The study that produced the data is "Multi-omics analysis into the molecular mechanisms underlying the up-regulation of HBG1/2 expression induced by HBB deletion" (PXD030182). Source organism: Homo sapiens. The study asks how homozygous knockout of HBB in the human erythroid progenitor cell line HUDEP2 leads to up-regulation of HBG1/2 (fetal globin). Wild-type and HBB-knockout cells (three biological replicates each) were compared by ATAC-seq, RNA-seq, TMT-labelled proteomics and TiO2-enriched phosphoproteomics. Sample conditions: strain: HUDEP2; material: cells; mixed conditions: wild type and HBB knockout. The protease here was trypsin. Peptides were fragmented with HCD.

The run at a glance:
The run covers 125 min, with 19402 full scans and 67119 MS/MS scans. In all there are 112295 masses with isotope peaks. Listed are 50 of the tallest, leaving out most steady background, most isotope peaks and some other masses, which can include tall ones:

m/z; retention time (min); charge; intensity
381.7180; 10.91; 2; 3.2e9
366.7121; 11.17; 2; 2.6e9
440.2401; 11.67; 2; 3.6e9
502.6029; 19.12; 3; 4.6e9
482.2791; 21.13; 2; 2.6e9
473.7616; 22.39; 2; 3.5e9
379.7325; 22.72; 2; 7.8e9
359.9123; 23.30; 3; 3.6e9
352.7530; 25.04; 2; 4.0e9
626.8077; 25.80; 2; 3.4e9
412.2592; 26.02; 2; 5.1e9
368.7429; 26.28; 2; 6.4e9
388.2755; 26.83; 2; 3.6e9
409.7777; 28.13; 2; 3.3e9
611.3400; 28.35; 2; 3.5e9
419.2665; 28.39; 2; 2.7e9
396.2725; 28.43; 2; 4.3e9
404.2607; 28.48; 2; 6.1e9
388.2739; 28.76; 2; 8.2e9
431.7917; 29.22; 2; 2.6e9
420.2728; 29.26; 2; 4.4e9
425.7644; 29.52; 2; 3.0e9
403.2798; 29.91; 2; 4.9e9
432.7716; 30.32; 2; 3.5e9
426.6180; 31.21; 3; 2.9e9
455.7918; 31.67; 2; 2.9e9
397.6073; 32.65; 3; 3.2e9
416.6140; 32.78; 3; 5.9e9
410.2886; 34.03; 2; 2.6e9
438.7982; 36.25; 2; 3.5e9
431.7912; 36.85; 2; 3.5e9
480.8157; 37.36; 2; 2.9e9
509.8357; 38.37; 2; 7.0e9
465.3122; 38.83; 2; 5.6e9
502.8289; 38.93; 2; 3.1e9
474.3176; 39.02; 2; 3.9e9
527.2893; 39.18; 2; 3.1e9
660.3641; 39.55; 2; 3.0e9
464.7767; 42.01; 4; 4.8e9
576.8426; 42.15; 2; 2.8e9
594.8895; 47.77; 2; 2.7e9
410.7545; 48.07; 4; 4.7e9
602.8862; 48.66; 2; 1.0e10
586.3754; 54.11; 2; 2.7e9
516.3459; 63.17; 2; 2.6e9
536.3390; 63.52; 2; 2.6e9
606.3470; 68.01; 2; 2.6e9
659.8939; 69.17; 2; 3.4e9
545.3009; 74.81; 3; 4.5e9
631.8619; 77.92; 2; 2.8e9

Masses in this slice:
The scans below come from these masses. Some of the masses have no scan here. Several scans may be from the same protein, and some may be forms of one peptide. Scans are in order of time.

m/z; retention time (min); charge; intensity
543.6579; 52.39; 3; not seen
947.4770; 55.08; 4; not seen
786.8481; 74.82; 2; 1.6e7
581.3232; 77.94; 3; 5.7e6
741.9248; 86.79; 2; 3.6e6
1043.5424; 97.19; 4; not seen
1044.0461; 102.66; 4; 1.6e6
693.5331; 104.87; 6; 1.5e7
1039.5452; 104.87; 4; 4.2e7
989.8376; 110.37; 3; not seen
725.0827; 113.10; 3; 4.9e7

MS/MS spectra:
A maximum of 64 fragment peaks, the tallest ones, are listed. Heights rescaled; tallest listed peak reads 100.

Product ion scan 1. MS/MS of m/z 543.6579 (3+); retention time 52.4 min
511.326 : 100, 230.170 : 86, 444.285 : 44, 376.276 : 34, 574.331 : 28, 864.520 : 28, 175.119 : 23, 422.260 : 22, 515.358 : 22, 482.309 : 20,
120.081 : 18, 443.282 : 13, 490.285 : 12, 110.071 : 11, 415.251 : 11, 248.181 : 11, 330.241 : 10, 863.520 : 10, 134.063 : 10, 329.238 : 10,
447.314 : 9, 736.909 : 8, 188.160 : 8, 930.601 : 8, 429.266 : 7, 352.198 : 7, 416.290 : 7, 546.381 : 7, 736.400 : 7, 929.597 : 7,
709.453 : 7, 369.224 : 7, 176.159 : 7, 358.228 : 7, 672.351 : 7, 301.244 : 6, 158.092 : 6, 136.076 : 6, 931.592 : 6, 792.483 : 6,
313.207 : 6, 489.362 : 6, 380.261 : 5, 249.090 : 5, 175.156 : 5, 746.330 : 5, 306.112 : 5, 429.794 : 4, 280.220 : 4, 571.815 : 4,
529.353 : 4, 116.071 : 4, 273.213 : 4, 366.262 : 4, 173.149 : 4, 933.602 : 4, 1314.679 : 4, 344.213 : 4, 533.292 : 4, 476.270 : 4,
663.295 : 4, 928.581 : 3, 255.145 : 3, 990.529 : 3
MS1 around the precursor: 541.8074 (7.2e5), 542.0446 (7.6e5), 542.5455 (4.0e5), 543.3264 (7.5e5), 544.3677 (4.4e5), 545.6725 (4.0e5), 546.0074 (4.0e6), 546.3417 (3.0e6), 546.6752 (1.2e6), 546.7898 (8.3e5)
Peak labels:
175.119: y1
369.224: y3
482.309: y4
380.261: b3^2+
429.794: b4^2+
574.331: b6^2+
158.092: y1-17
255.145: y2-17
352.198: y3-17
230.170: tag ion
Interpretation: [+229.1629]-K[+229.1629]TAVC[+71.0371]DIPPR
Posterior probability: 75%
Also possible: another sequence or form, probability 25%

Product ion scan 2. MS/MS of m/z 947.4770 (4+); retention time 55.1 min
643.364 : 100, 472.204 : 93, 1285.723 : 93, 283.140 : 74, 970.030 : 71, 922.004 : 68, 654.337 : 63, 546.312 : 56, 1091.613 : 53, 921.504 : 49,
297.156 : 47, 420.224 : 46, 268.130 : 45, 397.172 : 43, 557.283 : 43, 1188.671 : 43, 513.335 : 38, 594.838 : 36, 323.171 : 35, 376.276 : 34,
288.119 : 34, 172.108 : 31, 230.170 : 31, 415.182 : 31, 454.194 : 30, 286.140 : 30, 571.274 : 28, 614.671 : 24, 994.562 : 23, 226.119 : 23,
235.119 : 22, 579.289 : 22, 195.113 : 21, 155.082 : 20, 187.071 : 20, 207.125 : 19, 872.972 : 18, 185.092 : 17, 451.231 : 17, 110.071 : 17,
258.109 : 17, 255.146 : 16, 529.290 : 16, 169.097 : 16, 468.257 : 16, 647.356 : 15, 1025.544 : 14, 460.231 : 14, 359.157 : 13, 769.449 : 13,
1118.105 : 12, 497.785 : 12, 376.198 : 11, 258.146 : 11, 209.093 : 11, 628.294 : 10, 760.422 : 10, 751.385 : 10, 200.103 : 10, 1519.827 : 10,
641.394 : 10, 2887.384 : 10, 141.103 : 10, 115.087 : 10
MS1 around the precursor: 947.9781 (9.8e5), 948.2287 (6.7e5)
Peak labels:
376.276: y1
513.335: y2
641.394: y3
769.449: y4
994.562: y6
497.785: y6^2+
1091.613: y7
546.312: y7^2+
1188.671: y8
594.838: y8^2+
1285.723: y9
643.364: y9^2+
1519.827: y11
760.422: y11^2+
872.972: y13^2+
921.504: y14^2+
614.671: y14^3+
970.030: y15^2+
1118.105: y18^2+
185.092: b2
286.140: b3
415.182: b4
472.204: b5
571.274: b6
628.294: b7
1025.544: y16-17^2+
268.130: b3-18
397.172: b4-18
454.194: b5-18
258.146: a3
141.103: int PA-28
155.082: int PG
169.097: int PA
172.108: int AQ-28
187.071: int EG
195.113: int PP
200.103: int AQ
207.125: int PH-28
226.119: int QP
235.119: int PH
258.109: int GEA
283.140: int PGQ
288.119: int TEG
297.156: int QPA
323.171: int QPP
359.157: int ATEG
420.224: int QPPP
451.231: int PPQQ
460.231: int PQPH
557.283: int PPQPH
579.289: int PPQQQ
654.337: int PPPQPH
110.071: Imm-H
230.170: tag ion
922.004: y14^2+ 13C
Interpretation: (+42.01)-AATEGVGEAAQGGEPGQPAQPPPQPHPPPPQQQHK(+229.16)
Posterior probability: 99%
Also possible: none close

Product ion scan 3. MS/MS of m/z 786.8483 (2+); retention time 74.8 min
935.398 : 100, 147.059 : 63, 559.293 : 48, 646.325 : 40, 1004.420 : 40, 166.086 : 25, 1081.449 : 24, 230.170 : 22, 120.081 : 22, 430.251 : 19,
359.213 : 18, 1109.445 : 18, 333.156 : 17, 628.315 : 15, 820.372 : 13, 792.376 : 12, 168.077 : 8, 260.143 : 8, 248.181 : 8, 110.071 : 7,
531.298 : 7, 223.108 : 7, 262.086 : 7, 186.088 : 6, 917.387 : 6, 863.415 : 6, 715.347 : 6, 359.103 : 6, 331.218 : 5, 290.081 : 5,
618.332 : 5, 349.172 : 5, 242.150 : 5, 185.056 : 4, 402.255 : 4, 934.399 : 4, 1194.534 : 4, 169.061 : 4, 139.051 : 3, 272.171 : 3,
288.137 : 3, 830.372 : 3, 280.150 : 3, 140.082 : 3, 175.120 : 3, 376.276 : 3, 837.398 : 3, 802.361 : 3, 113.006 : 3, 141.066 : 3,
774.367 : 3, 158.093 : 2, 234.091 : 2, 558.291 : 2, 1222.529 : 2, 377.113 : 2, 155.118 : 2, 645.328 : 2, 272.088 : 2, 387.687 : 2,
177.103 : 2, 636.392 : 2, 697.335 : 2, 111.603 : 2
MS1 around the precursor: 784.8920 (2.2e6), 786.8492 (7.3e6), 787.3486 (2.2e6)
Peak labels:
166.086: y1
223.108: y2
359.213: b1
430.251: b2
559.293: b3
646.325: b4
820.372: b5
935.398: b6
1109.445: b7
1222.529: b8
333.156: y3-18
628.315: b4-18
802.361: b5-18
917.387: b6-18
331.218: a1
402.255: a2
531.298: a3
618.332: a4
792.376: a5
1081.449: a7
1194.534: a8
158.093: int QG-28
186.088: int QG
234.091: int SC[+71.0371]-28
242.150: int LQ
260.143: int C[+71.0371]L-28
262.086: int SC[+71.0371]
288.137: int C[+71.0371]L
290.081: int C[+71.0371]D
359.103: int SC[+71.0371]D-18
377.113: int SC[+71.0371]D
120.081: Imm-F
230.170: tag ion
Interpretation: [+229.1629]-EAESC[+71.0371]DC[+71.0371]LQGF
Posterior probability: 90%
Also possible: none close

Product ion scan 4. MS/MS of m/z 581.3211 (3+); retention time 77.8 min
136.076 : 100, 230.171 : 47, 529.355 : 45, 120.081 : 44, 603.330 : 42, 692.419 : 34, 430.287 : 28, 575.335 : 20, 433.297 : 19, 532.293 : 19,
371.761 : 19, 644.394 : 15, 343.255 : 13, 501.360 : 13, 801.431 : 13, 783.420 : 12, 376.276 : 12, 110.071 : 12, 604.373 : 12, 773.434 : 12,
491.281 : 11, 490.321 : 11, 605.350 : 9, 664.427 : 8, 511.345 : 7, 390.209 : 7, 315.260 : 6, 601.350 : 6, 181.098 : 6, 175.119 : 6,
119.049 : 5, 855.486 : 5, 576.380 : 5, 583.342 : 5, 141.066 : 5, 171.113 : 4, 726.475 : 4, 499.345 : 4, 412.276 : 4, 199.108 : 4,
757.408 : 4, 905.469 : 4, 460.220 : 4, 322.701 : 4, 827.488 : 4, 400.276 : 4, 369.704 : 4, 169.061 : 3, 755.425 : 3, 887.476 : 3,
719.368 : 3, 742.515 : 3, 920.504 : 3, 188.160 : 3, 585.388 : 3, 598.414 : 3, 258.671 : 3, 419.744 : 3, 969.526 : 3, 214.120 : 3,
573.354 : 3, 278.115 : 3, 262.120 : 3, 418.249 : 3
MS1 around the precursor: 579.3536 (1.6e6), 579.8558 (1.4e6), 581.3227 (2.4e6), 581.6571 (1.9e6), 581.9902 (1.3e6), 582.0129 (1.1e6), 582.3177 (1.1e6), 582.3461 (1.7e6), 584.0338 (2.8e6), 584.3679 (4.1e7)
Peak labels:
376.276: y1
433.297: y2
490.321: y3
573.354: y4
644.394: y5
322.701: y5^2+
773.434: y6
887.476: y7
343.255: b1
430.287: b2
529.355: b3
692.419: b4
855.486: b5
969.526: b6
755.425: y6-18
412.276: b2-18
511.345: b3-18
315.260: a1
501.360: a3
664.427: a4
827.488: a5
141.066: int T(-18.01)G
278.115: int YN
136.076: Imm-Y
230.171: tag ion
Interpretation: (+229.16)-ISVYYNEAT(-18.01)GGK(+229.16)
Posterior probability: 90%
Also possible: none close

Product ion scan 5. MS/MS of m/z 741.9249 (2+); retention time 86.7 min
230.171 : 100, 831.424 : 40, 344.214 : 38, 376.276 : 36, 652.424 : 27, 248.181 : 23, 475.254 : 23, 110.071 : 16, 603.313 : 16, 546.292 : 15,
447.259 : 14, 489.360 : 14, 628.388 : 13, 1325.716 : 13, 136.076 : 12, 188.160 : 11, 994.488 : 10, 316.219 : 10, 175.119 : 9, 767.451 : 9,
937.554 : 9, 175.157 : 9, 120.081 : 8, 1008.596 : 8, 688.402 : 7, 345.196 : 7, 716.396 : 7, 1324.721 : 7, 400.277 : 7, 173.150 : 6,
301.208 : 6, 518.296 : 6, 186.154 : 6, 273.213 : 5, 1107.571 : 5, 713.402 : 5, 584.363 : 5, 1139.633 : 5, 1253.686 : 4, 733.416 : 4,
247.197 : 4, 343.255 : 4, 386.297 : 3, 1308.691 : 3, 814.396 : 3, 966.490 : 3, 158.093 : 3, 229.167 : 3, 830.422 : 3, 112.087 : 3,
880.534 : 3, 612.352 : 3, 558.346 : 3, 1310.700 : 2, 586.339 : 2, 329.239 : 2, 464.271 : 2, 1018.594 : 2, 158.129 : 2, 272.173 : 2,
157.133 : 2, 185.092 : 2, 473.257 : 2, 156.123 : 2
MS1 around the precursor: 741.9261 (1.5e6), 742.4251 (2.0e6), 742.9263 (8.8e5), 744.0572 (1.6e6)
Peak labels:
376.276: y1
489.360: y2
652.424: y3
767.451: y4
880.534: y5
937.554: y6
1008.596: y7
1139.633: y8
344.214: b1
475.254: b2
546.292: b3
603.313: b4
716.396: b5
831.424: b6
994.488: b7
1107.571: b8
814.396: b6-17
316.219: a1
447.259: a2
518.296: a3
688.402: a5
966.490: a7
733.416: prec-17^2+
136.076: Imm-Y
230.171: tag ion
Interpretation: (+229.16)-NMAGLDYLK(+229.16)
Posterior probability: 99%
Also possible: none close

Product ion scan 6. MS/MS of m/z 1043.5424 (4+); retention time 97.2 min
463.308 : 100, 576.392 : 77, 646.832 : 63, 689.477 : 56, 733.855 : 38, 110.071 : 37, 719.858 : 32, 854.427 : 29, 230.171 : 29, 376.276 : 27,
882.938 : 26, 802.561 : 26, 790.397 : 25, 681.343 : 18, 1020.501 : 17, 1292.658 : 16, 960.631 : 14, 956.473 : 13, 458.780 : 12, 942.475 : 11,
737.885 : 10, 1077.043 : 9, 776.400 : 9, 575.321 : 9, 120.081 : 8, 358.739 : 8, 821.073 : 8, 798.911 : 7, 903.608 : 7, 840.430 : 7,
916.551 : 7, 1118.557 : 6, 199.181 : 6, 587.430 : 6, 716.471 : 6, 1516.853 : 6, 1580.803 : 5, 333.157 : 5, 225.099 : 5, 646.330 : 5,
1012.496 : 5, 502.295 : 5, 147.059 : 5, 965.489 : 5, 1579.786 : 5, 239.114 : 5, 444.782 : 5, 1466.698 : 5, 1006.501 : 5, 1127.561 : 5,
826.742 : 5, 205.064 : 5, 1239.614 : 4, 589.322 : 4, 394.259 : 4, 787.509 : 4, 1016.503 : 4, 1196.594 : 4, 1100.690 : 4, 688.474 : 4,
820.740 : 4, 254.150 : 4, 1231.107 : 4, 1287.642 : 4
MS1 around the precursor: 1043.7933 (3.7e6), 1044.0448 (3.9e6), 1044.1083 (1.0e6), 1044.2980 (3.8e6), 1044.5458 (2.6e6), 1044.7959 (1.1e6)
Peak labels:
376.276: y1
463.308: y2
576.392: y3
689.477: y4
802.561: y5
903.608: y6
960.631: y7
587.430: b1
716.471: b2
358.739: b2^2+
787.509: b3
394.259: b3^2+
916.551: b4
458.780: b4^2+
502.295: b5^2+
589.322: b6^2+
1292.658: b7
646.832: b7^2+
1466.698: b8
733.855: b8^2+
1579.786: b9
790.397: b9^2+
854.427: b10^2+
882.938: b11^2+
956.473: b12^2+
1020.501: b13^2+
1077.043: b14^2+
1127.561: b15^2+
1239.614: b17^2+
826.742: b17^3+
1100.690: y9-64
1516.853: y15-64
1118.557: b15-18^2+
1231.107: b17-17^2+
1287.642: b18-17^2+
688.474: a2
205.064: int GM[+15.9949]
225.099: int HS
239.114: int TH
333.157: int QGF
110.071: Imm-H
120.081: Imm-F
230.171: tag ion
Interpretation: [+229.1629]-K[+229.1629]EAESC[+71.0371]DC[+71.0371]LQGFQLTHSLGGGTGSGM[+15.9949]GTLLISK[+229.1629]
Posterior probability: 60%
Also possible: [+229.1629]-K[+229.1629]EAESC[+71.0371]DC[+71.0371]LQGFQLTHSLGGGTGSGM[+15.9949]GTLLLSK[+229.1629], probability 30%
These differ only by I and L, which have the same mass.

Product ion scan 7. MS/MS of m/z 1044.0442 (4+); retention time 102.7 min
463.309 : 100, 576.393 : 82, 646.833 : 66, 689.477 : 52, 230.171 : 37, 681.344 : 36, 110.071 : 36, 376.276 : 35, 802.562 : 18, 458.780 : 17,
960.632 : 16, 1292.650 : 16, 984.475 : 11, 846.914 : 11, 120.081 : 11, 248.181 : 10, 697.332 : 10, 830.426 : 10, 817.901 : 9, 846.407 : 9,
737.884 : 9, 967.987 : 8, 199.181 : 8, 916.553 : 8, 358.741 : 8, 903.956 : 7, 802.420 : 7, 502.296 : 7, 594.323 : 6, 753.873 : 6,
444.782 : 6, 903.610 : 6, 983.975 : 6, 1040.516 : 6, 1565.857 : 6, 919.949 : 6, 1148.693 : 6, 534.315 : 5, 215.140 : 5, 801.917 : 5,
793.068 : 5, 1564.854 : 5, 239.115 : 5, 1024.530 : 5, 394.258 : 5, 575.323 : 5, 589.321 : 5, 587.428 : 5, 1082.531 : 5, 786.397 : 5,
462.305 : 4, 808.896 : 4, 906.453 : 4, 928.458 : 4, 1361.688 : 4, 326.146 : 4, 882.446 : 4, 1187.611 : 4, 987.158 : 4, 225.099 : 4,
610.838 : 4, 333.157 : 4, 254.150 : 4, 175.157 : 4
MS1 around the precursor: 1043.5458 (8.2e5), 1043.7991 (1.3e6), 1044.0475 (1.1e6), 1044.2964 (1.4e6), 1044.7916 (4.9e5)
Peak labels:
376.276: y1
463.309: y2
576.393: y3
689.477: y4
802.562: y5
903.610: y6
960.632: y7
846.914: y30^4+
587.428: b1
358.741: b2^2+
394.258: b3^2+
916.553: b4
458.780: b4^2+
502.296: b5^2+
589.321: b6^2+
1292.650: b7
646.833: b7^2+
215.140: int LT
225.099: int HS
239.115: int TH
326.146: int THS
333.157: int QGF
110.071: Imm-H
120.081: Imm-F
230.171: tag ion
Interpretation: [+229.1629]-K[+229.1629]EAESC[+71.0371]DC[+71.0371]LQGFQLTHSLGGGTGSGM[+15.9949]GTLLISK[+229.1629] isolated at M+2
Posterior probability: 60%
Also possible: [+229.1629]-K[+229.1629]EAESC[+71.0371]DC[+71.0371]LQGFQLTHSLGGGTGSGM[+15.9949]GTLLLSK[+229.1629] isolated at M+2, probability 15%; [+229.1629]-K[+229.1629]EAESC[+71.0371]DC[+71.0371]LQGFQLTH[+15.9949]SLGGGTGSGMGTLLISK[+229.1629] isolated at M+2, probability 10%

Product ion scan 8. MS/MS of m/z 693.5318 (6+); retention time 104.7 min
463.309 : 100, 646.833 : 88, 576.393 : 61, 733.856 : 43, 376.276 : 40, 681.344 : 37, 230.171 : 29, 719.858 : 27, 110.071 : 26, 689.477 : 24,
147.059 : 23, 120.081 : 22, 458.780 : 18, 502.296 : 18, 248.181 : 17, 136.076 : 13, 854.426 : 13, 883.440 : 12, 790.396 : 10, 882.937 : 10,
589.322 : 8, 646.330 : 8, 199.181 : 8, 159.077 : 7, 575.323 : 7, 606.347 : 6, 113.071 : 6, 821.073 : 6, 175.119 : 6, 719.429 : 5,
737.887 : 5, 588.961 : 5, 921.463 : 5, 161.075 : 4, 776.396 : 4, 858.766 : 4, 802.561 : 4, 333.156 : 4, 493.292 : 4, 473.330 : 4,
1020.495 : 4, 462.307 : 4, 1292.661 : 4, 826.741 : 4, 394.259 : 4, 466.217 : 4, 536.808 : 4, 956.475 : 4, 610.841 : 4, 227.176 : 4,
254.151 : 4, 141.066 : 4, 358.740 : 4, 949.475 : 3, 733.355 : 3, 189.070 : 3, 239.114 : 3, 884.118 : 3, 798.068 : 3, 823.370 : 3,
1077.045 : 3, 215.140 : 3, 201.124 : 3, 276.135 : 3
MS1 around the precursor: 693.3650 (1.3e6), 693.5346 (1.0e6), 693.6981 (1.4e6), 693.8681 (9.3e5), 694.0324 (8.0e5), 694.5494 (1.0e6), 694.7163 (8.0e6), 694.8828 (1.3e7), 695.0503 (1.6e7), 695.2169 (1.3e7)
Peak labels:
376.276: y1
463.309: y2
576.393: y3
689.477: y4
802.561: y5
358.740: b2^2+
394.259: b3^2+
458.780: b4^2+
502.296: b5^2+
589.322: b6^2+
1292.661: b7
646.833: b7^2+
733.856: b8^2+
790.396: b9^2+
854.426: b10^2+
882.937: b11^2+
956.475: b12^2+
1020.495: b13^2+
1077.045: b14^2+
826.741: b17^3+
883.440: b19^3+
921.463: b21^3+
493.292: b5-18^2+
141.066: int GT-18
159.077: int GT
161.075: int GM-28
189.070: int GM
199.181: int LL-28
201.124: int SL
215.140: int LT
227.176: int LL
239.114: int TH
276.135: int FQ
333.156: int QGF
110.071: Imm-H
120.081: Imm-F
230.171: tag ion
Interpretation: [+229.1629]-K[+229.1629]EAESC[+71.0371]DC[+71.0371]LQGFQLTHSLGGGTGSGMGTLLISK[+229.1629] isolated at M+1
Posterior probability: 70%
Also possible: [+229.1629]-K[+229.1629]EAESC[+71.0371]DC[+71.0371]LQGFQLTHSLGGGTGSGMGTLLLSK[+229.1629] isolated at M+1, probability 15%
These differ only by I and L, which have the same mass.

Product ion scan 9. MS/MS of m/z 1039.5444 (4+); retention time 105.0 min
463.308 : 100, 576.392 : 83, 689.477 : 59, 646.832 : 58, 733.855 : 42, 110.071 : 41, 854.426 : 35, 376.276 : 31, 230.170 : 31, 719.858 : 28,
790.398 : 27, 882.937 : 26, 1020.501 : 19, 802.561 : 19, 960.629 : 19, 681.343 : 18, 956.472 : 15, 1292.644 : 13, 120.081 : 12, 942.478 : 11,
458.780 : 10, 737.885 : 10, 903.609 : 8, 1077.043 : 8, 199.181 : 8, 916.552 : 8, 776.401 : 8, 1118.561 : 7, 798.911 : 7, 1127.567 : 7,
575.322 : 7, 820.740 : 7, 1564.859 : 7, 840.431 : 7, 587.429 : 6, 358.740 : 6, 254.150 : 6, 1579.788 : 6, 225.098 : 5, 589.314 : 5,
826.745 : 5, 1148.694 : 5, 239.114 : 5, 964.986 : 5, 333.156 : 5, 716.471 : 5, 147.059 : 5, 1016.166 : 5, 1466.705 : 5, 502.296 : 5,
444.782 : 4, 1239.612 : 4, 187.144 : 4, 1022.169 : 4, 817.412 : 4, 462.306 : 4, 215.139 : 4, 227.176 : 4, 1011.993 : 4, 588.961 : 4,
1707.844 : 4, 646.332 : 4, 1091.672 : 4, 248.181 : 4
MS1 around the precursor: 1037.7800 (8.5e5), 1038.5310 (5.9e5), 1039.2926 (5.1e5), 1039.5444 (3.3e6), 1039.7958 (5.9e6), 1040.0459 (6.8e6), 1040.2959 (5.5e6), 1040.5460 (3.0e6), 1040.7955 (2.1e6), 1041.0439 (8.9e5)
Peak labels:
376.276: y1
463.308: y2
576.392: y3
689.477: y4
802.561: y5
903.609: y6
960.629: y7
1091.672: y8
1148.694: y9
1564.859: y15
587.429: b1
716.471: b2
358.740: b2^2+
916.552: b4
458.780: b4^2+
502.296: b5^2+
589.314: b6^2+
646.832: b7^2+
1466.705: b8
733.855: b8^2+
1579.788: b9
790.398: b9^2+
1707.844: b10
854.426: b10^2+
882.937: b11^2+
956.472: b12^2+
1020.501: b13^2+
1077.043: b14^2+
1127.567: b15^2+
1239.612: b17^2+
826.745: b17^3+
1022.169: b25^3+
1011.993: b13-17^2+
1118.561: b15-18^2+
187.144: int LT-28
199.181: int LL-28
215.139: int LT
225.098: int HS
227.176: int LL
239.114: int TH
333.156: int QGF
110.071: Imm-H
120.081: Imm-F
230.170: tag ion
Interpretation: [+229.1629]-K[+229.1629]EAESC[+71.0371]DC[+71.0371]LQGFQLTHSLGGGTGSGMGTLLISK[+229.1629]
Posterior probability: 60%
Also possible: [+229.1629]-K[+229.1629]EAESC[+71.0371]DC[+71.0371]LQGFQLTHSLGGGTGSGMGTLLLSK[+229.1629], probability 30%
These differ only by I and L, which have the same mass.

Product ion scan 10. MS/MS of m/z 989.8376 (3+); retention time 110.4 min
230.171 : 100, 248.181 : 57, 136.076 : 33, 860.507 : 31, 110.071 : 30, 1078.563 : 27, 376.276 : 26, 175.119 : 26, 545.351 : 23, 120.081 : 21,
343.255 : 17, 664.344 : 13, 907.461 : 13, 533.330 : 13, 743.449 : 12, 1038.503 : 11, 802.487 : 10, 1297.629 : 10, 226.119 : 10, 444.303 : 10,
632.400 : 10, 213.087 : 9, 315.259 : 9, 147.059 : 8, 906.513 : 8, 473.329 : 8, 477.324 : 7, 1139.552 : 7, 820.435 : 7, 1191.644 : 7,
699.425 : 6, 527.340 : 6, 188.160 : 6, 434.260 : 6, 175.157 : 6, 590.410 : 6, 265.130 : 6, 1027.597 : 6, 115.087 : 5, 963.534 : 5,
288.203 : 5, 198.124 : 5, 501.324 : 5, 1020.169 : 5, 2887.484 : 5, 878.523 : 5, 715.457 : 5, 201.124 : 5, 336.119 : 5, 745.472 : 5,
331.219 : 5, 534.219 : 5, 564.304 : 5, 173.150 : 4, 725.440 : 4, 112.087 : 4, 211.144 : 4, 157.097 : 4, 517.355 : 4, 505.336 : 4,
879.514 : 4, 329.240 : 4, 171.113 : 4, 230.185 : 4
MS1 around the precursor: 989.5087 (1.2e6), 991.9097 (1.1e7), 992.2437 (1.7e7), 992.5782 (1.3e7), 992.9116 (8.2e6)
Peak labels:
175.119: y1
288.203: y2
664.344: y5
820.435: y7
907.461: y8
1038.503: y9
1139.552: y10
1297.629: y12
343.255: b1
444.303: b2
545.351: b3
743.449: b5
906.513: b6
963.534: b7
1078.563: b8
1191.644: b9
527.340: b3-18
725.440: b5-18
315.259: a1
517.355: a3
715.457: a5
878.523: a6
336.119: int YGD
534.219: int PTYGD
110.071: Imm-H
112.087: Imm-R-17
136.076: Imm-Y
230.171: tag ion
Interpretation: [+229.1629]-LTTPTYGDLNH[+15.9949]LVSATMSGVTTC[+71.0371]LR
Posterior probability: 80%
Also possible: [+229.1629]-LTTPTYGDLNHLVSATM[+15.9949]SGVTTC[+71.0371]LR, probability 10%
Too few site-determining ions to place the modification firmly.

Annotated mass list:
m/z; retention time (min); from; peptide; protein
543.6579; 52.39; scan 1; [+229.1629]-K[+229.1629]TAVC[+71.0371]DIPPR (uncertain); TUBB (or a close relative), if the peptide is right
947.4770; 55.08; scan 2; (+42.01)-AATEGVGEAAQGGEPGQPAQPPPQPHPPPPQQQHK(+229.16); FNTA
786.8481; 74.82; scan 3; [+229.1629]-EAESC[+71.0371]DC[+71.0371]LQGF; TUBB (or a close relative)
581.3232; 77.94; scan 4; (+229.16)-ISVYYNEAT(-18.01)GGK(+229.16); TUBB
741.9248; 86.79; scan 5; (+229.16)-NMAGLDYLK(+229.16); WDR3
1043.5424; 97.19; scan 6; [+229.1629]-K[+229.1629]EAESC[+71.0371]DC[+71.0371]LQGFQLTHSLGGGTGSGM[+15.9949]GTLLISK[+229.1629] (I or L uncertain); TUBB (or a close relative)
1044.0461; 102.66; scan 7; [+229.1629]-K[+229.1629]EAESC[+71.0371]DC[+71.0371]LQGFQLTHSLGGGTGSGM[+15.9949]GTLLISK[+229.1629] isolated at M+2 (site uncertain); TUBB (or a close relative)
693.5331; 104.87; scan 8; [+229.1629]-K[+229.1629]EAESC[+71.0371]DC[+71.0371]LQGFQLTHSLGGGTGSGMGTLLISK[+229.1629] isolated at M+1 (I or L uncertain); TUBB (or a close relative)
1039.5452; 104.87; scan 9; [+229.1629]-K[+229.1629]EAESC[+71.0371]DC[+71.0371]LQGFQLTHSLGGGTGSGMGTLLISK[+229.1629] (I or L uncertain); TUBB (or a close relative)
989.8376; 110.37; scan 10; [+229.1629]-LTTPTYGDLNH[+15.9949]LVSATMSGVTTC[+71.0371]LR (site uncertain); TUBB (or a close relative)
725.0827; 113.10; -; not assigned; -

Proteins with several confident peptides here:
- Scans 3, 4, 6, 7, 8, 9 and 10: 4 peptides of Tubulin beta chain (TUBB, P07437). These scans cover residues 47-58, 122-154 and 217-241 of its 444 residues. 3 of the peptides could also come from a close relative. Scan 1 may belong here too.